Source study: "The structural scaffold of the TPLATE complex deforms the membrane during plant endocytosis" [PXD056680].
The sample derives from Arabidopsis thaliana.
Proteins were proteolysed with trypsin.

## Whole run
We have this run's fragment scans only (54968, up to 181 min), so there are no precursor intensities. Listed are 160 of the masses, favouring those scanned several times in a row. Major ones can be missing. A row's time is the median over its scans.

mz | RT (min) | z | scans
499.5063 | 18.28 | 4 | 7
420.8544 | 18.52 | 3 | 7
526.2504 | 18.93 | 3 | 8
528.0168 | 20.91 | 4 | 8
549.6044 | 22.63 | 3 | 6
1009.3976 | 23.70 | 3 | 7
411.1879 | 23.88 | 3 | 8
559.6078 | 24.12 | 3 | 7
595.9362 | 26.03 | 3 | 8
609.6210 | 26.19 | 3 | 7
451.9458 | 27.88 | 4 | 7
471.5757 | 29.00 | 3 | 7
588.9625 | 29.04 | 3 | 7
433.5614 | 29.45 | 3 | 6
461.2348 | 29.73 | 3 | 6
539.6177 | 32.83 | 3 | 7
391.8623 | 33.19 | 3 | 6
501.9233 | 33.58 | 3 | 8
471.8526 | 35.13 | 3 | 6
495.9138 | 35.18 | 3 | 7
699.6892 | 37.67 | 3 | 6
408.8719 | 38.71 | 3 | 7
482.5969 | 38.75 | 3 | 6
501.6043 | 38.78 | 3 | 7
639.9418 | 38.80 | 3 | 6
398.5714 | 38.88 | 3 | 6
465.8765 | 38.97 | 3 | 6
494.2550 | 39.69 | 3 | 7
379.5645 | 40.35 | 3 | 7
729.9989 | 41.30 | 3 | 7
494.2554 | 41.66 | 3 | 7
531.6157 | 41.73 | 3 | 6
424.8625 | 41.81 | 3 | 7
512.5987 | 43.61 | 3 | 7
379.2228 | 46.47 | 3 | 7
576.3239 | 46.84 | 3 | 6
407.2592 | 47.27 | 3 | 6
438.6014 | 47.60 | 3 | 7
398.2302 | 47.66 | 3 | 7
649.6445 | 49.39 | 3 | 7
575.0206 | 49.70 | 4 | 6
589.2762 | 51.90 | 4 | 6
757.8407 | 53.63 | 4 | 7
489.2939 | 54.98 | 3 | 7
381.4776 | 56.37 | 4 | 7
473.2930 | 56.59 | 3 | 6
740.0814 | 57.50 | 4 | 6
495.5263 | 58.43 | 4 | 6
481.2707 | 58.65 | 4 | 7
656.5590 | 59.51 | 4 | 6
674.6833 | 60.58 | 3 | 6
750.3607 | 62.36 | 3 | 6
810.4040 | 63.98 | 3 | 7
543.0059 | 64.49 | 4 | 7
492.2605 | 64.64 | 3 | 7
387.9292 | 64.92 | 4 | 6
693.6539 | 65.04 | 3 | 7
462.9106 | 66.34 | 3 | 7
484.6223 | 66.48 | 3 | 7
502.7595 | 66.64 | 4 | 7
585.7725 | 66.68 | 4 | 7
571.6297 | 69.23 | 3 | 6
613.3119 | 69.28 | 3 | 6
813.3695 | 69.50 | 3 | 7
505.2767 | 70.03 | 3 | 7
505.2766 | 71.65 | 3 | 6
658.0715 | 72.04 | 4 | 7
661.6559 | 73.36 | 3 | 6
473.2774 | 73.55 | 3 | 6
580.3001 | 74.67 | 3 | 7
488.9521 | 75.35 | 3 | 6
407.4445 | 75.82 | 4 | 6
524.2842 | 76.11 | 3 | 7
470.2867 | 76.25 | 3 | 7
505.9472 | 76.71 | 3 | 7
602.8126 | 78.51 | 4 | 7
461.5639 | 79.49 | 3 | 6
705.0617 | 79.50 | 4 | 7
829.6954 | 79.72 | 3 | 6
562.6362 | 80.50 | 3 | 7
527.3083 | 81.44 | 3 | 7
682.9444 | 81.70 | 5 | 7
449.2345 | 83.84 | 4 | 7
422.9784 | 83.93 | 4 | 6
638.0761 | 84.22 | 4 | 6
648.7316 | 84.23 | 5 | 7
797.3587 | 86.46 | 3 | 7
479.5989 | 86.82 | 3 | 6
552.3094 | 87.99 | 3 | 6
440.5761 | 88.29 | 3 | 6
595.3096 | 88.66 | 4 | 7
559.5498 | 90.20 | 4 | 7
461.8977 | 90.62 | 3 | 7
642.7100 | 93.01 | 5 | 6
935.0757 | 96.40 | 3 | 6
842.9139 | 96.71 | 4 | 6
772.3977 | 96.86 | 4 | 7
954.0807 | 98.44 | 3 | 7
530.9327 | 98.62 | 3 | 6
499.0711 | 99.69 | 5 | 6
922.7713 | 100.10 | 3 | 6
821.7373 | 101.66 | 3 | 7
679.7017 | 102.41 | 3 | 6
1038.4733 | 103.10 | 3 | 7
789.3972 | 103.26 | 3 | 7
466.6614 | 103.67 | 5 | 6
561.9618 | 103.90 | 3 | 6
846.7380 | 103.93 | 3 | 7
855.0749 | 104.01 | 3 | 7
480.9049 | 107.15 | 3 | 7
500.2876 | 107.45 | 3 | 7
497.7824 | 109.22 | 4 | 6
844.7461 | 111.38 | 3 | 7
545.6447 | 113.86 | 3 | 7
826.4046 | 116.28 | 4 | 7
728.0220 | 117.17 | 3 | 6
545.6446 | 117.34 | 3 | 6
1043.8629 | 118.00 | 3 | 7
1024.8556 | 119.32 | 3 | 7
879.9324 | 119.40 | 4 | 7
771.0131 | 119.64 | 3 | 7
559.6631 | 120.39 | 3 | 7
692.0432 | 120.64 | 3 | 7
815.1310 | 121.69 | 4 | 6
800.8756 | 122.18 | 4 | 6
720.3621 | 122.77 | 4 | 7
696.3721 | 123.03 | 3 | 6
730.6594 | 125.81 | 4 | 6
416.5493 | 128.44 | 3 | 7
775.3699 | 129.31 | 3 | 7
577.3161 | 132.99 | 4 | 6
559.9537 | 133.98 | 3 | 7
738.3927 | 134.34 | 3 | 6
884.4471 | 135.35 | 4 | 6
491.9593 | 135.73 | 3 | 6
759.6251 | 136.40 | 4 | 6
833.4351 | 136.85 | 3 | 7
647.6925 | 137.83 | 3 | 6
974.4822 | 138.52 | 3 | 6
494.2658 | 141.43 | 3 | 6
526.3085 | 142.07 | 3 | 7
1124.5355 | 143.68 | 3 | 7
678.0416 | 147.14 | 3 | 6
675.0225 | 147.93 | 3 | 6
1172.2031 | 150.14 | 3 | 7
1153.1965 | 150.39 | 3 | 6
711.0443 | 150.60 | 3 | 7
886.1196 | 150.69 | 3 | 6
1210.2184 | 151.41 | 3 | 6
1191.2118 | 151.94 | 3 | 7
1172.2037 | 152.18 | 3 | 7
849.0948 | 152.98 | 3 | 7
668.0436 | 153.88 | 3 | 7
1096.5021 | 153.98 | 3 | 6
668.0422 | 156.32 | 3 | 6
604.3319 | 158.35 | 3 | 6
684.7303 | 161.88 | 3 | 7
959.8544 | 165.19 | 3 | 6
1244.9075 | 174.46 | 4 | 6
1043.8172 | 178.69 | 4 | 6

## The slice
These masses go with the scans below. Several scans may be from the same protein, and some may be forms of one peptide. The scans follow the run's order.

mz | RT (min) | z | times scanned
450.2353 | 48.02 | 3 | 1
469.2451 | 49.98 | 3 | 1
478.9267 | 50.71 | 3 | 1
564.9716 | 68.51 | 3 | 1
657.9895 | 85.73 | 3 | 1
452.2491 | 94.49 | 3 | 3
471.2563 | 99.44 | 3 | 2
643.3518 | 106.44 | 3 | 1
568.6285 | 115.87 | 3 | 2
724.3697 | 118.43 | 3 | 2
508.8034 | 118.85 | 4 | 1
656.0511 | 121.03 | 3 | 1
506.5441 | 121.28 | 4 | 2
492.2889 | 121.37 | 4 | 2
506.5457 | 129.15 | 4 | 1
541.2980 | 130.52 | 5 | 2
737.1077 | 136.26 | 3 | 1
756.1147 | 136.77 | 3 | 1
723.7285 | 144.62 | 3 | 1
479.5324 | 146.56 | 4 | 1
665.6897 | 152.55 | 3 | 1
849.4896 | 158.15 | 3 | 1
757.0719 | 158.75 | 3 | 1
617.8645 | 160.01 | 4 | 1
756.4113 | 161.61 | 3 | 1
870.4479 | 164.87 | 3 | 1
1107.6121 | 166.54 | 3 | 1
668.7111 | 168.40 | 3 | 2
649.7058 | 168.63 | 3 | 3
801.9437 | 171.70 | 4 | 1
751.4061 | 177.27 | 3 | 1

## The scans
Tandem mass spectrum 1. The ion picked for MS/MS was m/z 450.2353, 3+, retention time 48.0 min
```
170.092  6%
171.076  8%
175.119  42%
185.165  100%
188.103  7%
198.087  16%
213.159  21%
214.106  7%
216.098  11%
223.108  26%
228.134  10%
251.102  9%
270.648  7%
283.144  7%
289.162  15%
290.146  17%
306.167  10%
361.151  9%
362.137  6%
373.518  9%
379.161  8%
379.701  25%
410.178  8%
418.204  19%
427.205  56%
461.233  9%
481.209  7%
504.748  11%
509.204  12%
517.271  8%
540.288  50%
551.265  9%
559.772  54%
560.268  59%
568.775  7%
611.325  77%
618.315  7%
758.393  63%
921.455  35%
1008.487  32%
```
Call: LVQSYFALHDR
Estimated probability: 0.90
From: Phosphatidylinositol 3-and 4-kinase family protein with FAT domain-containing protein (TRA1A, F4IPJ1)
Annotation:
185.165,a2
611.325,y5
758.393,y6
560.268,y9-NH3++
427.205,y3
559.772,y9-H2O++
540.288,y4
175.119,y1
921.455,y7
1008.487,y8
223.108,int(SY-CO)
379.701,y6++
213.159,b2
290.146,y2
198.087,int(QS-H2O)
504.748,y8++
216.098,int(QS)
228.134,int(VQ)
306.167,y5++
251.102,int(SY)
361.151,int(QSY-H2O)
461.233,y7++
379.161,int(QSY)
410.178,y3-NH3
188.103,int(QS-CO)
568.775,y9++
618.315,y10++
214.106,y3++
270.648,y4++

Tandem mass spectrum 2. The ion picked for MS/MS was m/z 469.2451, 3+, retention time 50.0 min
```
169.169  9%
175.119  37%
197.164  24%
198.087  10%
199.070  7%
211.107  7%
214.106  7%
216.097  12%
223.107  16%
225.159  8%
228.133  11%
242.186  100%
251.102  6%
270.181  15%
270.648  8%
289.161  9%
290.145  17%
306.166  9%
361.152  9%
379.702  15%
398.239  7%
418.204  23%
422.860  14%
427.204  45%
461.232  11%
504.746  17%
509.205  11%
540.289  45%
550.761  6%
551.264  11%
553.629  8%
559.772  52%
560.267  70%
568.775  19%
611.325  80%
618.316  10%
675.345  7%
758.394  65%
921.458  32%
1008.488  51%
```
Compared with scan 1, the neutral mass is about 57.03 Da heavier. Shared peaks include that scan's y6, y6++, y7, y7++, y8, y8++, y9++ and y10++. Moved by the same mass: that scan's b2 to 270.181.
Call: (+57.02)-LVQSYFALHDR
Estimated probability: 0.85
From: Phosphatidylinositol 3-and 4-kinase family protein with FAT domain-containing protein (TRA1A, F4IPJ1)
Annotation:
242.186,a2
611.325,y5
560.267,y9-NH3++
758.394,y6
559.772,y9-H2O++
1008.488,y8
540.289,y4
427.204,y3
175.119,y1
921.458,y7
568.775,y9++
504.746,y8++
290.145,y2
223.107,int(SY-CO)
270.181,b2
379.702,y6++
216.097,int(QS)
228.133,int(VQ)
461.232,y7++
618.316,y10++
198.087,int(QS-H2O)
306.166,y5++
270.648,y4++
214.106,y3++
398.239,b3
251.102,int(SY)

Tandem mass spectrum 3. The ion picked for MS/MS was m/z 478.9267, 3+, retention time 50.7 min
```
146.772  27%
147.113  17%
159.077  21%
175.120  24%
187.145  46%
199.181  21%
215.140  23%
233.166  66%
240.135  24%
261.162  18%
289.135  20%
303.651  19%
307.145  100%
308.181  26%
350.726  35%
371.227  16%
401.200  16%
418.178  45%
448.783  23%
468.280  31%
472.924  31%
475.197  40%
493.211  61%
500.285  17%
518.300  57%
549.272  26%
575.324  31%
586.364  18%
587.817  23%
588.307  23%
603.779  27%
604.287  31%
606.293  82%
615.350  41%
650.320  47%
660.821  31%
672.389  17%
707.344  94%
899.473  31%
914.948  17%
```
Call: FLKEPLTLE(+57.02)C(+57.02)K
Estimated probability: 0.90
From: Phosphatidylinositol 3-and 4-kinase family protein with FAT domain-containing protein (TRA1A, F4IPJ1)
Annotation:
307.145,y2
707.344,y5
606.293,y4
233.166,a2
493.211,y3
518.300,b4
187.145,int(LT-CO)
615.350,b5
475.197,y3-H2O
899.473,y7-H2O
472.924,precursor-H2O+++
308.181,b5++
587.817,y9++
215.140,int(LT)
289.135,y2-H2O
303.651,y4++
261.162,b2
500.285,b4-H2O
147.113,y1

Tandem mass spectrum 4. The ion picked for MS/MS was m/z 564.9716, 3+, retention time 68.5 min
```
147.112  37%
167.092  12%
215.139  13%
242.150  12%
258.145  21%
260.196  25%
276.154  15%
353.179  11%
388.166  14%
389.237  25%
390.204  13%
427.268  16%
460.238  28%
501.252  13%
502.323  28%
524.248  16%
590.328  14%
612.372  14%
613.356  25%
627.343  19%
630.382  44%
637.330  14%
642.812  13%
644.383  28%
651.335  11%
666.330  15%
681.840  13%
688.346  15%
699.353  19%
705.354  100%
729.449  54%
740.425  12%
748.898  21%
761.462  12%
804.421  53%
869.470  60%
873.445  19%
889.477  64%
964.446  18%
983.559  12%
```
Call: KQGLYDVC(+57.02)VQILEK
Estimated probability: 0.99
From: Phosphatidylinositol 3-and 4-kinase family protein with FAT domain-containing protein (TRA1A, F4IPJ1)
Annotation:
705.354,b6
889.477,y7
729.449,y6
804.421,b7
630.382,y5
147.112,y1
502.323,y4
389.237,y3
613.356,y5-NH3
258.145,y2-H2O
964.446,b8
427.268,b4
276.154,y2
612.372,y5-H2O
388.166,int(C(+57.02)VQ)
590.328,b5
242.150,int(QI)
353.179,b6++

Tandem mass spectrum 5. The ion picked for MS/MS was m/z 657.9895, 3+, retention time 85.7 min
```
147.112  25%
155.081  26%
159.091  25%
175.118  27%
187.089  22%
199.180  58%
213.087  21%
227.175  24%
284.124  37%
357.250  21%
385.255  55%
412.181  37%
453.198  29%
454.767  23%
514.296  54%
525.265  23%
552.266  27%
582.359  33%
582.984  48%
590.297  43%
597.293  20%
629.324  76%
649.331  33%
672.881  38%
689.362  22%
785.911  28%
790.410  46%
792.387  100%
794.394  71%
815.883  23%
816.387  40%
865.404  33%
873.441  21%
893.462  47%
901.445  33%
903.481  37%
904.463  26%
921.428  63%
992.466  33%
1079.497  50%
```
Call: LLDPPEEVSAEYDEPLR
Estimated probability: 0.99
From: Phosphatidylinositol 3-and 4-kinase family protein with FAT domain-containing protein (TRA1A, F4IPJ1)
Annotation:
792.387,y6
629.324,y5
794.394,b7
921.428,y7
199.180,a2
385.255,y3
514.296,y4
1079.497,y9
893.462,b8
816.387,y14++ M+1
992.466,y8
453.198,int(PPEE)
552.266,int(PPEEV)
175.118,y1
227.175,b2
815.883,y14++
213.087,int(DP)

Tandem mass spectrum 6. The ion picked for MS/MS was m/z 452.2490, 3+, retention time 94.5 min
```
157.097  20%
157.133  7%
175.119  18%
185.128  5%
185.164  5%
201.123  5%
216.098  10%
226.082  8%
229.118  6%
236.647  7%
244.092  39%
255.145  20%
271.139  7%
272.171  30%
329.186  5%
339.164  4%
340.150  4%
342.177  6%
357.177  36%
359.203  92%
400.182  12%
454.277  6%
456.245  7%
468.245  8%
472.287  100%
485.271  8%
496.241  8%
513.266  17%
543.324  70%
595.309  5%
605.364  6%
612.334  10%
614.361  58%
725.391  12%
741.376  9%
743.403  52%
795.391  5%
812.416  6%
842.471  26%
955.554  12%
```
Call: GVNELVEAALSPR
Estimated probability: 0.99
From: Phosphatidylinositol 3-and 4-kinase family protein with FAT domain-containing protein (TRA1A, F4IPJ1)
Annotation:
472.287,y4
359.203,y3
543.324,y5
614.361,y6
743.403,y7
244.092,int(NE)
357.177,int(NEL)
272.171,y2
842.471,y8
157.097,b2
255.145,y2-NH3
175.119,y1
513.266,b5
400.182,b4
955.554,y9
725.391,y7-H2O
612.334,b6
216.098,int(NE-CO)
741.376,b7
226.082,int(NE-H2O)
485.271,a5
496.241,b5-NH3
456.245,int(VNEL)
271.139,b3
157.133,int(AL-CO)
236.647,y4++
229.118,int(VE)
812.416,b8
342.177,y3-NH3
454.277,y4-H2O
201.123,int(LS)
185.128,int(AL)
795.391,b8-NH3
595.309,b6-NH3
339.164,int(NEL-H2O)

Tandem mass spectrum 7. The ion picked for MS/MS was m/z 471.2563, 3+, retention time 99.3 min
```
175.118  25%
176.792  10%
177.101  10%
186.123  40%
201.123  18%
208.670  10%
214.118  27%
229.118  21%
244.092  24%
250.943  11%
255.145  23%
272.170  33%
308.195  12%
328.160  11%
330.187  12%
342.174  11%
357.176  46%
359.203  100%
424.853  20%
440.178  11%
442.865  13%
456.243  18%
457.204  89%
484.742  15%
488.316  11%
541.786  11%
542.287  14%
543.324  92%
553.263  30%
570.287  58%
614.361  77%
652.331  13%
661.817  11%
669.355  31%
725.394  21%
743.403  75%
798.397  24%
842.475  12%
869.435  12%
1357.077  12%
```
Relative to scan 6, this peptide measures about 57.02 Da heavier. Recurring here: scan 6's y1, y2, y3, y5, y6, y7 and y8. Moved by the same mass: that scan's b2 to 214.118, b3 to 328.160, b4 to 457.204, b5 to 570.287, b6 to 669.355.
Call: (+57.02)-GVNELVEAALSPR
Estimated probability: 0.65
From: Phosphatidylinositol 3-and 4-kinase family protein with FAT domain-containing protein (TRA1A, F4IPJ1), if the peptide is right
Annotation:
359.203,y3
543.324,y5
457.204,b4
614.361,y6
743.403,y7
570.287,b5
357.176,int(NEL)
186.123,a2
272.170,y2
669.355,b6
553.263,b5-NH3
214.118,b2
175.118,y1
798.397,b7
244.092,int(NE)
255.145,y2-NH3
229.118,int(VE)
725.394,y7-H2O
456.243,int(VNEL)
201.123,int(LS)
652.331,b6-NH3
842.475,y8
869.435,b8
328.160,b3
440.178,b4-NH3
342.174,y3-NH3

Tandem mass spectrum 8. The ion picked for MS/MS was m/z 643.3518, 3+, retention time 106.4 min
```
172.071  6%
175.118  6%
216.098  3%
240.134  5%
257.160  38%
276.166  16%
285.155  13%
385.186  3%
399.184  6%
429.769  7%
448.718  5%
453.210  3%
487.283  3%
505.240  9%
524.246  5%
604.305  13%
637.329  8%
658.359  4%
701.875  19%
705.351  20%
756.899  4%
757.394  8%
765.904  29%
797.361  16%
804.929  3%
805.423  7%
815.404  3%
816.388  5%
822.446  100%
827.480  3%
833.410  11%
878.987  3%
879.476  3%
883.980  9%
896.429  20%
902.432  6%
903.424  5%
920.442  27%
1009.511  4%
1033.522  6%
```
Call: (+57.02)-NILQSNVEDRFPAVLR
Estimated probability: 0.85
From: Phosphatidylinositol 3-and 4-kinase family protein with FAT domain-containing protein (TRA1A, F4IPJ1)
Annotation:
822.446,y14++
257.160,a2
765.904,y13++
701.875,y12++
285.155,b2
757.394,y13-NH3++
429.769,y7++
172.071,b1
175.118,y1
658.359,y11++
756.899,y13-H2O++
878.987,y15++
216.098,int(QS)
487.283,y8++

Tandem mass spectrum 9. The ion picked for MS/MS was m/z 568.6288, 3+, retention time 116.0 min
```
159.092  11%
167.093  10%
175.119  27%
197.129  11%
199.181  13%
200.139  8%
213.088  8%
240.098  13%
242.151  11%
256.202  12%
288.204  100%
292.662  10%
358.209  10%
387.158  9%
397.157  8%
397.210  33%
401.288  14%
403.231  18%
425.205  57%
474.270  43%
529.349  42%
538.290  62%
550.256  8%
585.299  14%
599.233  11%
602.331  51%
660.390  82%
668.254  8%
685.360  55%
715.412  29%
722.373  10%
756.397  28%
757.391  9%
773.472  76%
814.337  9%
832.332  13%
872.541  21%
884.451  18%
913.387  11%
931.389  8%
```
Call: EQEETSQVLMQILR
Estimated probability: 0.99
From: Phosphatidylinositol 3-and 4-kinase family protein with FAT domain-containing protein (TRA1A, F4IPJ1)
Annotation:
288.204,y2
660.390,y5
773.472,y6
529.349,y4
175.119,y1
872.541,y7
401.288,y3
240.098,b2-H2O
832.332,b7
599.233,b5-H2O
242.151,int(QI)
913.387,b8-H2O
387.158,b3

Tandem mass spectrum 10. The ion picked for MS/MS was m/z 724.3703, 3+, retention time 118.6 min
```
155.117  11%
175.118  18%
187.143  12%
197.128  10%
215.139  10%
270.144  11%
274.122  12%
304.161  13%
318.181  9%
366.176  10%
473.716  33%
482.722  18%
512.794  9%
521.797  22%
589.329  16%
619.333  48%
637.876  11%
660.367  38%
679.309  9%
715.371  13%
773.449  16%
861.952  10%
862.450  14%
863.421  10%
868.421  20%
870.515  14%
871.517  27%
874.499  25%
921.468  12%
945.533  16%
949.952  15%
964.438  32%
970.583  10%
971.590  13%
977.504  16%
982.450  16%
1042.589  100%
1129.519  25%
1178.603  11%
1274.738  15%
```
Call: HLDPESTTTFPATLAELTAR
Estimated probability: 0.99
From: Phosphatidylinositol 3-and 4-kinase family protein with FAT domain-containing protein (TRA1A, F4IPJ1)
Annotation:
1042.589,y10
660.367,y6
964.438,b9-H2O
874.499,y8
1129.519,b10
521.797,y10++
482.722,b9-H2O++
175.118,y1
589.329,y5
982.450,b9
945.533,y9
773.449,y7
187.143,int(TL-CO)
270.144,int(PAT)
366.176,b3
197.128,int(TL-H2O)
215.139,int(TL)
512.794,y10-H2O++
679.309,b6

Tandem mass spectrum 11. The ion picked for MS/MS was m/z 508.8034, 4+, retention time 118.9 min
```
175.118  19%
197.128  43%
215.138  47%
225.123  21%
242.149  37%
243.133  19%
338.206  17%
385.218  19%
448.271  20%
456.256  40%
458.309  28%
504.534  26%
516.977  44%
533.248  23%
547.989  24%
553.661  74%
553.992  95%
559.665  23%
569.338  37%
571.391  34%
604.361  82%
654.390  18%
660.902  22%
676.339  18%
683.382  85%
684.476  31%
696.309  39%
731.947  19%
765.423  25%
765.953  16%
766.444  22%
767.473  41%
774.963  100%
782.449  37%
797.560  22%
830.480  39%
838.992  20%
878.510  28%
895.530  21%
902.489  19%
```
Call: ELLQSSLRPILVNLAHTK
Estimated probability: 0.99
From: Phosphatidylinositol 3-and 4-kinase family protein with FAT domain-containing protein (TRA1A, F4IPJ1)
Annotation:
774.963,y14++
683.382,y6
215.138,a2
516.977,y14+++
456.256,y4
830.480,y15-NH3++
569.338,y5
782.449,y7
242.149,int(LQ)
878.510,y8-NH3
765.423,y7-NH3
559.665,y15+++
766.444,y14-NH3++
895.530,y8
225.123,b2-H2O
838.992,y15++
448.271,y8++
243.133,b2
385.218,y3
338.206,b3-H2O
765.953,y14-H2O++

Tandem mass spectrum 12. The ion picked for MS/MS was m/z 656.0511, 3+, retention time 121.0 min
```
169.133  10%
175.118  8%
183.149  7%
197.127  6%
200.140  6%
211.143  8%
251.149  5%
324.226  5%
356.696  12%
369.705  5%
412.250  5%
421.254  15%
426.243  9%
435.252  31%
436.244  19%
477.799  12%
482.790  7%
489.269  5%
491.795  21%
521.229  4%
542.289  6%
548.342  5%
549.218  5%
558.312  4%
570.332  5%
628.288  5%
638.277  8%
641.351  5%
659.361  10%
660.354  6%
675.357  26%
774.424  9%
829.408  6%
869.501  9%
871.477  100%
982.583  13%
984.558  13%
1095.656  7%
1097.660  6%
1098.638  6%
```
Call: HLGLHTPIIIPVWSQVR
Estimated probability: 0.50
Lower-ranked matches: HIGIHTPIIIPVWSQVR (0.50)
These differ only by I and L, which have the same mass.
From: Phosphatidylinositol 3-and 4-kinase family protein with FAT domain-containing protein (TRA1A, F4IPJ1)
Annotation under the best match:
871.477,y7
435.252,b8++
675.357,y5
491.795,b9++
436.244,y7++
421.254,b4
982.583,b9
984.558,y8
659.361,b6
169.133,int(PV-CO)
426.243,b8-H2O++
869.501,b8
774.424,y6
211.143,int(PI)
175.118,y1
1095.656,b10
183.149,int(PI-CO)
482.790,b9-H2O++
1097.660,y9
197.127,int(PV)
324.226,int(PII)
489.269,y4
251.149,b2
548.342,b10++
369.705,b7-H2O++
641.351,b6-H2O
558.312,b5

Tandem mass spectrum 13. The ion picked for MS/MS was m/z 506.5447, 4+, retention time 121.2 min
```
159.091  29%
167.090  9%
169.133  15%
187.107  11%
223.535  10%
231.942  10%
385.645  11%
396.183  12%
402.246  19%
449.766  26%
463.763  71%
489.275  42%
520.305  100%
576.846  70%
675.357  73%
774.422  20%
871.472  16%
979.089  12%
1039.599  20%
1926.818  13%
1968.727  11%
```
Call: HLGLH(+57.02)TPIIIPVWSQVR
Estimated probability: 0.15
Lower-ranked matches: H(+57.02)LGLHTPIIIPVWSQVR (0.15)
Same sequence; the site is what is uncertain.
From: Phosphatidylinositol 3-and 4-kinase family protein with FAT domain-containing protein (TRA1A, F4IPJ1), if the peptide is right
Annotation under the best match:
520.305,b9++
675.357,y5
463.763,b8++
576.846,b10++
489.275,y4
159.091,imm. W
774.422,y6
1039.599,b9
402.246,y3
871.472,y7

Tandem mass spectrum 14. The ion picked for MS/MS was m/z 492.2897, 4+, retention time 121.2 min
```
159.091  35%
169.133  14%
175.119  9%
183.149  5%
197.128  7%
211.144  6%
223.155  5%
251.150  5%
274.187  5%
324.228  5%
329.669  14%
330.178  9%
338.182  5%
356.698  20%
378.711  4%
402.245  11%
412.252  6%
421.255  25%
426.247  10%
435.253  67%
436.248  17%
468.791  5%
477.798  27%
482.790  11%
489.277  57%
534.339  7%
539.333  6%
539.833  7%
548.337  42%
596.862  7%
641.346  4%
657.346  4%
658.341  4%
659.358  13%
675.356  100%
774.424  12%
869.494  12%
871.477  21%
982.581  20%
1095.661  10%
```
Call: HLGLHTPIIIPVWSQVR
Estimated probability: 0.50
Lower-ranked matches: HIGIHTPIIIPVWSQVR (0.50)
These differ only by I and L, which have the same mass.
From: Phosphatidylinositol 3-and 4-kinase family protein with FAT domain-containing protein (TRA1A, F4IPJ1)
Annotation under the best match:
675.356,y5
435.253,b8++
489.277,y4
548.337,b10++
159.091,imm. W
421.255,b4
871.477,y7
982.581,b9
329.669,y5-NH3++
169.133,int(PV-CO)
659.358,b6
869.494,b8
774.424,y6
482.790,b9-H2O++
402.245,y3
426.247,b8-H2O++
1095.661,b10
175.119,y1
596.862,b11++
539.833,b10-H2O++ M+1
197.128,int(PV)
539.333,b10-H2O++
211.144,int(PI)
251.150,b2
324.228,int(PII)
338.182,y5++
223.155,a2
274.187,y2
183.149,int(PI-CO)
378.711,b7++
657.346,y5-H2O
641.346,b6-H2O

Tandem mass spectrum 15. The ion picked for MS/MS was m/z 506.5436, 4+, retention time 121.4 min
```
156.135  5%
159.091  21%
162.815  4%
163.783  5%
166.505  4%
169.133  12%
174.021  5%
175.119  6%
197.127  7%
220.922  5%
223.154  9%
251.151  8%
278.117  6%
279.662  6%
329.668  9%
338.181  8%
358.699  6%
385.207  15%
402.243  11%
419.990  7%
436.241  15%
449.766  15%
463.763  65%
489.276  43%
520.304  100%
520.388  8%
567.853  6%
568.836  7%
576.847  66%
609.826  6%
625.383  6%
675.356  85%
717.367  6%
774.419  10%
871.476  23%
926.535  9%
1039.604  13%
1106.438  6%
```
Call: HLGLH(+57.02)TPIIIPVWSQVR
Estimated probability: 0.30
Lower-ranked matches: HIGIH(+57.02)TPIIIPVWSQVR (0.30)
These differ only by I and L, which have the same mass.
From: Phosphatidylinositol 3-and 4-kinase family protein with FAT domain-containing protein (TRA1A, F4IPJ1), if the peptide is right
Annotation under the best match:
520.304,b9++
675.356,y5
576.847,b10++
463.763,b8++
489.276,y4
871.476,y7
159.091,imm. W
436.241,y7++
1039.604,b9
169.133,int(PV-CO)
402.243,y3
774.419,y6
329.668,y5-NH3++
223.154,a2
338.181,y5++
251.151,b2
197.127,int(PV)
175.119,y1
358.699,b6++

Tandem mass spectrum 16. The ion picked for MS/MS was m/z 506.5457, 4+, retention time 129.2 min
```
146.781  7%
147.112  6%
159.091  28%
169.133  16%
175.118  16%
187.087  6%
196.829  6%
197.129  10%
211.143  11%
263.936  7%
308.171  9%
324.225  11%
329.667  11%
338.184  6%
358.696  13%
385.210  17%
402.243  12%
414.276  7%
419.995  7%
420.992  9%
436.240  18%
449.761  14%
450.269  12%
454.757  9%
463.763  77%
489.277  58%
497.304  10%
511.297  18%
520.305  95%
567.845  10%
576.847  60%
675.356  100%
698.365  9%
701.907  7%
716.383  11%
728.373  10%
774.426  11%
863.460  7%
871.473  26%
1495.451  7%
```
Call: H(+57.02)LGLHTPIIIPVWSQVR
Estimated probability: 0.45
Lower-ranked matches: HLGLH(+57.02)TPIIIPVWSQVR (0.15); (+57.02)-HLGLHTPIIIPVWSQVR (0.05); (+57.02)-HIGIHTPIIIPVWSQVR (0.05)
From: Phosphatidylinositol 3-and 4-kinase family protein with FAT domain-containing protein (TRA1A, F4IPJ1), if the peptide is right
Annotation under the best match:
675.356,y5
520.305,b9++
463.763,b8++
576.847,b10++
489.277,y4
159.091,imm. W
871.473,y7
511.297,b9-H2O++
436.240,y7++
169.133,int(PV-CO)
175.118,y1
358.696,b6++
402.243,y3
450.269,b12+++
329.667,y5-NH3++
774.426,y6
324.225,int(PII)
211.143,int(PI)
716.383,b6
567.845,b10-H2O++
197.129,int(PV)
308.171,b2
454.757,b8-H2O++
698.365,b6-H2O
338.184,y5++

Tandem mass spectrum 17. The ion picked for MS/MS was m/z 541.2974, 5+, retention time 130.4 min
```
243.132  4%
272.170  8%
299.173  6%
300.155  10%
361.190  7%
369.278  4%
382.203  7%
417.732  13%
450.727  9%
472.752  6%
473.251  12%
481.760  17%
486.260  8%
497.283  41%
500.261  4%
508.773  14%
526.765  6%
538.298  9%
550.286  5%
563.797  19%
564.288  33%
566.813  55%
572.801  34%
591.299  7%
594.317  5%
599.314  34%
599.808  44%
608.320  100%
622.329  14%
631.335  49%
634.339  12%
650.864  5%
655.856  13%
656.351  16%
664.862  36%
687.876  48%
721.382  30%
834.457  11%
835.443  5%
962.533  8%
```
Call: QQGHRPNVVQALLEGLQLSHPQPR
Estimated probability: 0.99
From: Phosphatidylinositol 3-and 4-kinase family protein with FAT domain-containing protein (TRA1A, F4IPJ1)
Annotation:
608.320,b11++
566.813,y10++
631.335,y11++
687.876,y12++
599.808,b11-NH3++
497.283,y4
664.862,b12++
572.801,b10++
599.314,b11-H2O++
564.288,b10-NH3++
563.797,b10-H2O++
481.760,y8++
656.351,b12-NH3++
622.329,y11-H2O++
508.773,b9++
655.856,b12-H2O++
417.732,y7++
473.251,y8-NH3++
634.339,y5
834.457,y7
300.155,int(LEG)
450.727,b8-NH3++
538.298,y9++
272.170,y2
361.190,y6++
382.203,b10+++
472.752,y8-H2O++
299.173,int(VQA)
243.132,int(LE)
500.261,b9-NH3++

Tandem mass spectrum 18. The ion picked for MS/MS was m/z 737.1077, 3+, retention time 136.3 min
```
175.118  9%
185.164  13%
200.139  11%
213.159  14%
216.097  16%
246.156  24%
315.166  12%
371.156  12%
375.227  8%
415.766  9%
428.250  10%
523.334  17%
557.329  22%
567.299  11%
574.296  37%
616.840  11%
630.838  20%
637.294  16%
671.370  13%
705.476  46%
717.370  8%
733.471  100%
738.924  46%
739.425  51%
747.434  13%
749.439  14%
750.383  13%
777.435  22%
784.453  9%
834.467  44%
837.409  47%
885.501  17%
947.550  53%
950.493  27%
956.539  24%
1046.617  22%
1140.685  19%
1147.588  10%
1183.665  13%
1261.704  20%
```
Call: RPLGVPIPPVGGIATLNPAELK
Estimated probability: 0.90
From: Phosphatidylinositol 3-and 4-kinase family protein with FAT domain-containing protein (TRA1A, F4IPJ1)
Annotation:
733.471,b7
739.425,y15++ M+1
705.476,a7
738.924,y15++
956.539,y9
557.329,y5
1140.685,b12
885.501,y8
523.334,b5
1183.665,y12
671.370,y6
415.766,b8++
784.453,y7
175.118,b3-H2O++

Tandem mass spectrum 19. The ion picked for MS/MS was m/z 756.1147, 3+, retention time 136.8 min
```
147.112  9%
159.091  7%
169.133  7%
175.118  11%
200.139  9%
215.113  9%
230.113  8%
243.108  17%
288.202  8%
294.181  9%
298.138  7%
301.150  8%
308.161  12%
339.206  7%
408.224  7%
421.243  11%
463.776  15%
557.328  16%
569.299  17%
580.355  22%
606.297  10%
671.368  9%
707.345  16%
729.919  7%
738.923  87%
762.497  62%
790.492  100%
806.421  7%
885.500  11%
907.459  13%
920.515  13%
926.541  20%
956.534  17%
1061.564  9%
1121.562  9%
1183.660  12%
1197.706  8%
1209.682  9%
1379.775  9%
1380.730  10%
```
Against scan 18, this peptide measures about 57.02 Da heavier. The peaks in common include scan 18's y5, y6, y8, y9, y12 and y15++. Shifted by that mass: that scan's b5 to 580.355, b7 to 790.492, b12 to 1197.706.
Call: (+57.02)-RPLGVPIPPVGGIATLNPAELK
Estimated probability: 0.65
From: Phosphatidylinositol 3-and 4-kinase family protein with FAT domain-containing protein (TRA1A, F4IPJ1), if the peptide is right
Annotation:
790.492,b7
738.923,y15++
762.497,a7
580.355,b5
956.534,y9
557.328,y5
1183.660,y12
885.500,y8
1379.775,y14
671.368,y6
294.181,int(PPV)
147.112,y1
1197.706,b12
339.206,b6++
298.138,int(PAE)
408.224,int(PPVGG)
729.919,y15-H2O++

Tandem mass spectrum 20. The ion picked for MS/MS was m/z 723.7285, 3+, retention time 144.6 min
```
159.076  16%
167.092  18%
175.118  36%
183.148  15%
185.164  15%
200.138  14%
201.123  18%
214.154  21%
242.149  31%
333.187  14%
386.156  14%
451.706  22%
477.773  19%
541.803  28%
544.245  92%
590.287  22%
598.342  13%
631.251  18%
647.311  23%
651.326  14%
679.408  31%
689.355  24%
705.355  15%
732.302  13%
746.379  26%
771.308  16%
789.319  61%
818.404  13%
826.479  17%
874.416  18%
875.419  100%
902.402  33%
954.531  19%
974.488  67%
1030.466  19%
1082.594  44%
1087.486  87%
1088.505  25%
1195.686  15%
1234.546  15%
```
Call: VPLLQQFQQLVE(+57.02)VQESAR
Estimated probability: 0.50
Lower-ranked matches: VPLLQQFQQLVEVQE(+57.02)SAR (0.25)
Same sequence; the site is what is uncertain.
From: Phosphatidylinositol 3-and 4-kinase family protein with FAT domain-containing protein (TRA1A, F4IPJ1), if the peptide is right
Annotation under the best match:
875.419,y7
974.488,y8
1082.594,b9
175.118,y1
679.408,b6
689.355,y6
590.287,y5
954.531,b8
826.479,b7
1195.686,b10
333.187,y3

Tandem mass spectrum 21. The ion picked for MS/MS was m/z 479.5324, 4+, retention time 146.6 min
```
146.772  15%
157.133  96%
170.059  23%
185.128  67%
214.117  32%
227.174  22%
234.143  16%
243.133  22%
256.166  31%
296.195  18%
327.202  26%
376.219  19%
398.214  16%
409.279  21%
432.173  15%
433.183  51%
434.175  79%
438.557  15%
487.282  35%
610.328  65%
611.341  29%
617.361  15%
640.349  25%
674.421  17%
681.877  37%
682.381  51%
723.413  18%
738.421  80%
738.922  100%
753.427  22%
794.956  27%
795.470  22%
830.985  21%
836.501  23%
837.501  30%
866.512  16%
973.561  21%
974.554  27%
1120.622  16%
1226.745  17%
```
Call: IAAAIIELFHLLPHAASK
Estimated probability: 0.90
From: Phosphatidylinositol 3-and 4-kinase family protein with FAT domain-containing protein (TRA1A, F4IPJ1)
Annotation:
738.922,y13++ M+1
157.133,a2
738.421,y13++
185.128,b2
610.328,y6
682.381,y12++ M+1
681.877,y12++
487.282,y9++
214.117,int(AAA)
256.166,b3
794.956,y14++
327.202,b4
836.501,y8
243.133,int(IE)
227.174,int(II)
973.561,y9
376.219,y4
723.413,y7
234.143,y2
1120.622,y10
398.214,int(LFH)
617.361,y11++

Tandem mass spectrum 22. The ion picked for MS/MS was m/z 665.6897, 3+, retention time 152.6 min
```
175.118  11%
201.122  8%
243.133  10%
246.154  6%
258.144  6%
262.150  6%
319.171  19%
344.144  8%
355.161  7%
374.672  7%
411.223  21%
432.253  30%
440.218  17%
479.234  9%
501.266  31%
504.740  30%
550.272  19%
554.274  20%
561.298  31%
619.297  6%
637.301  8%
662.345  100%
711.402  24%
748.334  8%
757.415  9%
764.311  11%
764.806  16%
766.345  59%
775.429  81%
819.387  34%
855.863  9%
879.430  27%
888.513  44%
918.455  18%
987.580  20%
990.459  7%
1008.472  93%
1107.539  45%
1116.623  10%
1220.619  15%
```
Call: HNNLASELEVLLTEIGSR
Estimated probability: 0.99
From: Phosphatidylinositol 3-and 4-kinase family protein with FAT domain-containing protein (TRA1A, F4IPJ1)
Annotation:
662.345,y6
1008.472,b9
775.429,y7
766.345,b7
1107.539,b10
888.513,y8
561.298,y5
432.253,y4
504.740,b9++
879.430,b8
987.580,y9
554.274,b10++
319.171,y3
550.272,b5
440.218,b8++
1220.619,b11
175.118,y1
1116.623,y10
243.133,int(EL)
757.415,y7-H2O
479.234,b4
637.301,b6
748.334,b7-H2O
374.672,b7-H2O++
990.459,b9-H2O
262.150,y2
258.144,int(IGS)
619.297,b6-H2O

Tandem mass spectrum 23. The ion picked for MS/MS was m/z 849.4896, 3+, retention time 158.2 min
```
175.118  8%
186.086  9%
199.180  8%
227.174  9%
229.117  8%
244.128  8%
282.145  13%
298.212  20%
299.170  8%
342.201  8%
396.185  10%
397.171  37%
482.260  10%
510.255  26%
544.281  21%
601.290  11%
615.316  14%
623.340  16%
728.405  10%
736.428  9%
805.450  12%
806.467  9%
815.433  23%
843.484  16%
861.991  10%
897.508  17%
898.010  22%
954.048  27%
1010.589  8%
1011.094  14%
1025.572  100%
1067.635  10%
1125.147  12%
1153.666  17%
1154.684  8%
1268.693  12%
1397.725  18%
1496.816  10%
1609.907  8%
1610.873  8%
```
Call: QGLDLLLAILVEDKPISLAPNSAR
Estimated probability: 0.99
From: Phosphatidylinositol 3-and 4-kinase family protein with FAT domain-containing protein (TRA1A, F4IPJ1)
Annotation:
1025.572,y10
397.171,b4-NH3
954.048,y18++
510.255,b5-NH3
815.433,y8
898.010,y17++ M+1
544.281,y5
298.212,int(LLA)
1397.725,y13
1153.666,y11
897.508,y17++
843.484,precursor-H2O+++
623.340,b6-NH3
1011.094,y19++ M+1
615.316,y6
282.145,b3-NH3
805.450,y15++
1268.693,y12
1496.816,y14
728.405,y7
861.991,y16++
396.185,b4-H2O
806.467,b8-H2O
186.086,b2
227.174,int(LL)
736.428,b7-NH3
299.170,b3
199.180,int(LL-CO)
175.118,y1
229.117,int(LD)
1010.589,y19++
244.128,int(DK)
342.201,int(LDL)

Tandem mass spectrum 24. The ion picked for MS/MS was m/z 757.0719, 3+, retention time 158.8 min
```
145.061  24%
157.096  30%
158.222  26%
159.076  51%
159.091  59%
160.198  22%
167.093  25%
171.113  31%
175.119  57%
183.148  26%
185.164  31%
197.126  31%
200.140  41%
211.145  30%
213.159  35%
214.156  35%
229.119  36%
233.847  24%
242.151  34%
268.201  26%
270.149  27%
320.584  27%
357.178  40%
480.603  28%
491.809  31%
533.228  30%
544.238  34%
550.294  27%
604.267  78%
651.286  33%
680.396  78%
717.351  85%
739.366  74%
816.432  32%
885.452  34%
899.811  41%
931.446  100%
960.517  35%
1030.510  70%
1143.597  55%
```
Call: QLDPLIFLDALVDVLADENR
Estimated probability: 0.99
From: Phosphatidylinositol 3-and 4-kinase family protein with FAT domain-containing protein (TRA1A, F4IPJ1)
Annotation:
931.446,y8
717.351,y6
604.267,y5
680.396,b6
1030.510,y9
175.119,y1
1143.597,y10
357.178,b3
229.119,int(LD)
214.156,a2
213.159,int(LV)
242.151,b2
185.164,int(LV-CO)
533.228,y4
211.145,int(PL)
183.148,int(PL-CO)

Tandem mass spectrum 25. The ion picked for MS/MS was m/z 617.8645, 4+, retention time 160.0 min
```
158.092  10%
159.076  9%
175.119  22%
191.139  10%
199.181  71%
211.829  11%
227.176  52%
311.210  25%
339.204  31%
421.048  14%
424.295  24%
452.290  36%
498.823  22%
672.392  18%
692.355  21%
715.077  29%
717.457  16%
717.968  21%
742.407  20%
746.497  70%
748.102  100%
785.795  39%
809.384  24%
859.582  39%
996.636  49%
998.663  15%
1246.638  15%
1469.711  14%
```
Call: ILVEEGH(+57.02)SIPNLIHIFLLVVR
Estimated probability: 0.25
Lower-ranked matches: ILVEE(+57.02)GHSIPNLIHIFLLVVR (0.05); ILVE(+57.02)EGHSIPNLIHIFLLVVR (0.05)
Same sequence; the site is what is uncertain.
From: Phosphatidylinositol 3-and 4-kinase family protein with FAT domain-containing protein (TRA1A, F4IPJ1), if the peptide is right
Annotation under the best match:
748.102,y19+++
199.181,a2
746.497,y6
227.176,b2
996.636,y8
785.795,y20+++
859.582,y7
715.077,y18+++
175.119,y1
498.823,y8++
717.457,y12++
1246.638,b11
158.092,y1-NH3

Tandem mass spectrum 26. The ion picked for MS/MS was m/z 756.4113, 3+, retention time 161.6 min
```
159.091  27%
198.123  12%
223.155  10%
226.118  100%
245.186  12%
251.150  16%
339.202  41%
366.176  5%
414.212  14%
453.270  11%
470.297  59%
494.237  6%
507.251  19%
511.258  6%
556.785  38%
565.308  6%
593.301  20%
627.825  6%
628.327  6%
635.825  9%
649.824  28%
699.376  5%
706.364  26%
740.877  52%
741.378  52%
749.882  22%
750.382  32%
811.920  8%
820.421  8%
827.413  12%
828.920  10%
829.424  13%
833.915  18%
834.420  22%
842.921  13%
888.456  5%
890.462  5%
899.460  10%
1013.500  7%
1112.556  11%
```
Call: HLDQVPHWVWLSWIPQLL
Estimated probability: 0.99
From: Phosphatidylinositol 3-and 4-kinase family protein with FAT domain-containing protein (TRA1A, F4IPJ1)
Annotation:
226.118,int(PQ)
470.297,y4
740.877,b12-H2O++
741.378,b12-H2O++ M+1
339.202,int(IPQ)
556.785,b9++
750.382,b12++ M+1
649.824,b10++
159.091,imm. W
706.364,b11++
834.420,b13-H2O++ M+1
749.882,b12++
593.301,b5
507.251,b8++
833.915,b13-H2O++
251.150,b2
414.212,b7++
842.921,b13++
198.123,int(PQ-CO)
245.186,y2
827.413,b7
453.270,y4-NH3
1112.556,b9
223.155,a2
899.460,b14++
1013.500,b8
565.308,a5
494.237,b4
890.462,b14-H2O++
366.176,b3

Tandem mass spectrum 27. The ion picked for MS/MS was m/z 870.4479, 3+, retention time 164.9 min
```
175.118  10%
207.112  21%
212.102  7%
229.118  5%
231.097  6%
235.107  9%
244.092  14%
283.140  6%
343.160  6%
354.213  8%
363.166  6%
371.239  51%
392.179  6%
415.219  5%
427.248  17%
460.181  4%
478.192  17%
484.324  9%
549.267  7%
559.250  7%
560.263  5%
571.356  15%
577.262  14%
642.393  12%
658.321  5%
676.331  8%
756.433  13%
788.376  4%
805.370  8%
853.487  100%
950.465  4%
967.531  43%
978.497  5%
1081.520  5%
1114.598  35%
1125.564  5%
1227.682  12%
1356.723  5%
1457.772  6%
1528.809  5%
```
Call: SFQDVVEYLATELFNPNASIPVR
Estimated probability: 0.99
From: Phosphatidylinositol 3-and 4-kinase family protein with FAT domain-containing protein (TRA1A, F4IPJ1)
Annotation:
853.487,y8
371.239,y3
967.531,y9
1114.598,y10
207.112,a2
478.192,b4
427.248,y8++
571.356,y5
244.092,int(QD)
577.262,b5
756.433,y7
642.393,y6
1227.682,y11
175.118,y1
235.107,b2
484.324,y4
354.213,y3-NH3
676.331,b6
805.370,b7
559.250,b5-H2O
549.267,a5
212.102,int(NP)
343.160,int(QDV)
1457.772,y13
363.166,b3
392.179,int(VEY)
283.140,int(PNA)
231.097,int(TE)
1356.723,y12
1081.520,b9
415.219,int(LATE)
658.321,b6-H2O
1528.809,y14
229.118,int(VE)
460.181,b4-H2O

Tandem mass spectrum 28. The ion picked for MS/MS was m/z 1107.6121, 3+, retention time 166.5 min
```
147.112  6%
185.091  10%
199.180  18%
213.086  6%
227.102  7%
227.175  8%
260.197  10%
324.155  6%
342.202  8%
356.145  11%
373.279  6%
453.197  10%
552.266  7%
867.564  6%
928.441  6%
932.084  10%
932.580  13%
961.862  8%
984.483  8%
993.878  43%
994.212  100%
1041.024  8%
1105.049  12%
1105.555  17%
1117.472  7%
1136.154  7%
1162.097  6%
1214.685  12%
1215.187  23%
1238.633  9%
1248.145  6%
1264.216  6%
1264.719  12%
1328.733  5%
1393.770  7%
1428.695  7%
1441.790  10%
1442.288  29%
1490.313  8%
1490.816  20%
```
Call: LLDPPEEVSAEYDEPLRIELLQLATLLLK
Estimated probability: 0.90
From: Phosphatidylinositol 3-and 4-kinase family protein with FAT domain-containing protein (TRA1A, F4IPJ1)
Annotation:
994.212,y26+++ M+1
993.878,y26+++
1442.288,y25++ M+1
1215.187,y21++ M+1
1490.816,y26++ M+1
199.180,a2
932.580,y16++ M+1
1214.685,y21++
1264.719,y22++ M+1
356.145,int(PEE)
453.197,int(PPEE)
1441.790,y25++
260.197,y2
932.084,y16++
227.175,b2
342.202,b3
1490.313,y26++
552.266,int(PPEEV)
867.564,y15++
373.279,y3
147.112,y1
324.155,int(PPE)
1264.216,y22++
1328.733,y23++

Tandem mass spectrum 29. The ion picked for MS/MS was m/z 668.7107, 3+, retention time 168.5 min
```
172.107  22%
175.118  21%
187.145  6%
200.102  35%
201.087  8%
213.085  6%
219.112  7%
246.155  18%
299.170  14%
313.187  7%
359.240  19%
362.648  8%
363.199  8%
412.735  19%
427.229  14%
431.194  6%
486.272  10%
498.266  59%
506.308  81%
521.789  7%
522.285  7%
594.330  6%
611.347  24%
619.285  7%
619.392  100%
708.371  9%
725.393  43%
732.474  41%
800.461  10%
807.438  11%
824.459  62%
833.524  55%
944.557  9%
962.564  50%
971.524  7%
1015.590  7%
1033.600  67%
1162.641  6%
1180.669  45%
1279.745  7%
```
Call: (+57.02)-AALNALNVFAETLLFLAR
Estimated probability: 0.25
From: Phosphatidylinositol 3-and 4-kinase family protein with FAT domain-containing protein (TRA1A, F4IPJ1), if the peptide is right
Annotation:
619.392,y5
506.308,y4
1033.600,y9
824.459,b8
498.266,b5
833.524,y7
962.564,y8
1180.669,y10
725.393,b7
732.474,y6
200.102,b2
611.347,b6
172.107,a2
175.118,y1
359.240,y3
246.155,y2
427.229,b4
299.170,int(ALN)
807.438,b8-NH3
944.557,y8-H2O
708.371,b7-NH3
201.087,int(AE)
219.112,int(FA)
1015.590,y9-H2O
313.187,b3
971.524,b9
1279.745,y11

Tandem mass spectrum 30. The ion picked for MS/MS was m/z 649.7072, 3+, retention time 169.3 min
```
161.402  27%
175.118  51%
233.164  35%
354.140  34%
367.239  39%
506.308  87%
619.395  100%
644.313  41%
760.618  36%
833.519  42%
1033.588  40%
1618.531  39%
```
Call: AALNALNVFAETLLFLAR
Estimated probability: 0.90
From: Phosphatidylinositol 3-and 4-kinase family protein with FAT domain-containing protein (TRA1A, F4IPJ1)
Annotation:
619.395,y5
506.308,y4
175.118,y1
833.519,y7
1033.588,y9

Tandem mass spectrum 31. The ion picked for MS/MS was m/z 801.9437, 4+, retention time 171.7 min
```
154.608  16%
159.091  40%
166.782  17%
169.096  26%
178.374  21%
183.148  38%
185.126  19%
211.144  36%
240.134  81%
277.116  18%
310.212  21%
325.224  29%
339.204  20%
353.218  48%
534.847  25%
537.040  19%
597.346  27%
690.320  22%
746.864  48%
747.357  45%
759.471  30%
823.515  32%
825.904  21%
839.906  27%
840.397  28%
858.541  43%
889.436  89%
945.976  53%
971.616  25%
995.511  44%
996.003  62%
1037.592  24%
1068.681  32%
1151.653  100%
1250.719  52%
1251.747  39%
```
Call: ELAH(+57.02)TDANVAYHLWVLVFPIVWVTLLK
Estimated probability: 0.15
Lower-ranked matches: ELAHTDANVAYH(+57.02)LWVLVFPIVWVTLLK (0.15)
Same sequence; the site is what is uncertain.
From: Phosphatidylinositol 3-and 4-kinase family protein with FAT domain-containing protein (TRA1A, F4IPJ1), if the peptide is right
Annotation under the best match:
889.436,b15++
945.976,b16++
746.864,b13++
995.511,b17++
858.541,y7
159.091,imm. W
1068.681,y9
759.471,y6
839.906,b14++
534.847,y9++
971.616,y8
690.320,b12++
310.212,int(PIV)

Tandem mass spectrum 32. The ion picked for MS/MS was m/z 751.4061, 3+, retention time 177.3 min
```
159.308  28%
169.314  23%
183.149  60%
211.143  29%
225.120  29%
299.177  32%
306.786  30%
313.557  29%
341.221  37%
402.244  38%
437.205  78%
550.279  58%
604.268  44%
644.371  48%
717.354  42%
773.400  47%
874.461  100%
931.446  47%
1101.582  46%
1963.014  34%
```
Against scan 24, the neutral mass is about 17.00 Da lighter. The peaks in common include scan 24's y5, y6 and y8.
Call: (-17.03)-QLDPLIFLDALVDVLADENR
Estimated probability: 0.90
From: Phosphatidylinositol 3-and 4-kinase family protein with FAT domain-containing protein (TRA1A, F4IPJ1)
Annotation:
437.205,b4
550.279,b5
931.446,y8
604.268,y5
717.354,y6
225.120,b2

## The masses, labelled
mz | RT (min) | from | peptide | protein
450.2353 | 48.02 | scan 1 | LVQSYFALHDR | TRA1A
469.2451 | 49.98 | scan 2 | (+57.02)-LVQSYFALHDR | TRA1A
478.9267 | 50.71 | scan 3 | FLKEPLTLE(+57.02)C(+57.02)K | TRA1A
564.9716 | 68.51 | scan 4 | KQGLYDVC(+57.02)VQILEK | TRA1A
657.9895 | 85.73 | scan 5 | LLDPPEEVSAEYDEPLR | TRA1A
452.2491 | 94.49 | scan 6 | GVNELVEAALSPR | TRA1A
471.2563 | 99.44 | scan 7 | (+57.02)-GVNELVEAALSPR (uncertain) | TRA1A, if the peptide is right
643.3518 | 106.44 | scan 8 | (+57.02)-NILQSNVEDRFPAVLR | TRA1A
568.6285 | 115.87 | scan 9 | EQEETSQVLMQILR | TRA1A
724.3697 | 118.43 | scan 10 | HLDPESTTTFPATLAELTAR | TRA1A
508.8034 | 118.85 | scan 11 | ELLQSSLRPILVNLAHTK | TRA1A
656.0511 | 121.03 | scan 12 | HLGLHTPIIIPVWSQVR (I or L uncertain) | TRA1A
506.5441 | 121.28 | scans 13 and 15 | HLGLH(+57.02)TPIIIPVWSQVR (only a guess) | TRA1A, if the peptide is right
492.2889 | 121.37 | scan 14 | HLGLHTPIIIPVWSQVR (I or L uncertain) | TRA1A
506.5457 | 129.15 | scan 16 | H(+57.02)LGLHTPIIIPVWSQVR (only a guess) | TRA1A, if the peptide is right
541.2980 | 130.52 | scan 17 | QQGHRPNVVQALLEGLQLSHPQPR | TRA1A
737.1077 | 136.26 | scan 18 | RPLGVPIPPVGGIATLNPAELK | TRA1A
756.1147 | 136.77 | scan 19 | (+57.02)-RPLGVPIPPVGGIATLNPAELK (uncertain) | TRA1A, if the peptide is right
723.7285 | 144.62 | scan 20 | VPLLQQFQQLVE(+57.02)VQESAR (only a guess) | TRA1A, if the peptide is right
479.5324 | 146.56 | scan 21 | IAAAIIELFHLLPHAASK | TRA1A
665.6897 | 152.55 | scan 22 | HNNLASELEVLLTEIGSR | TRA1A
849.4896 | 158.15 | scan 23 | QGLDLLLAILVEDKPISLAPNSAR | TRA1A
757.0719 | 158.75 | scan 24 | QLDPLIFLDALVDVLADENR | TRA1A
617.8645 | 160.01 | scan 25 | ILVEEGH(+57.02)SIPNLIHIFLLVVR (only a guess) | TRA1A, if the peptide is right
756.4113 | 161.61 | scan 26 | HLDQVPHWVWLSWIPQLL | TRA1A
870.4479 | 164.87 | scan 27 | SFQDVVEYLATELFNPNASIPVR | TRA1A
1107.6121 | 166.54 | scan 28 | LLDPPEEVSAEYDEPLRIELLQLATLLLK | TRA1A
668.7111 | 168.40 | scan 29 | (+57.02)-AALNALNVFAETLLFLAR (only a guess) | TRA1A, if the peptide is right
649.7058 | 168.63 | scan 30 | AALNALNVFAETLLFLAR | TRA1A
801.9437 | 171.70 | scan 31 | ELAH(+57.02)TDANVAYHLWVLVFPIVWVTLLK (only a guess) | TRA1A, if the peptide is right
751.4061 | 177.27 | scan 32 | (-17.03)-QLDPLIFLDALVDVLADENR | TRA1A

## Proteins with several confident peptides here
- Scans 1, 2, 3, 4, 5, 6, 8, 9, 10, 11, 12, 14, 17, 18, 21, 22, 23, 24, 26, 27, 28, 30 and 32: 20 peptides of Phosphatidylinositol 3-and 4-kinase family protein with FAT domain-containing protein (TRA1A, F4IPJ1). These scans cover residues 833-843, 1031-1050, 1055-1072, 1174-1187, 1203-1225, 1393-1410, 1467-1484, 1792-1820, 2497-2520, 2626-2649, 2819-2829, 2978-2991, 3144-3161, 3320-3337, 3406-3425, 3431-3446, 3551-3567, 3773-3794 and 3833-3845 of its 3858 residues. Scans 7, 13, 15, 16, 19, 20, 25, 29 and 31 may belong here too.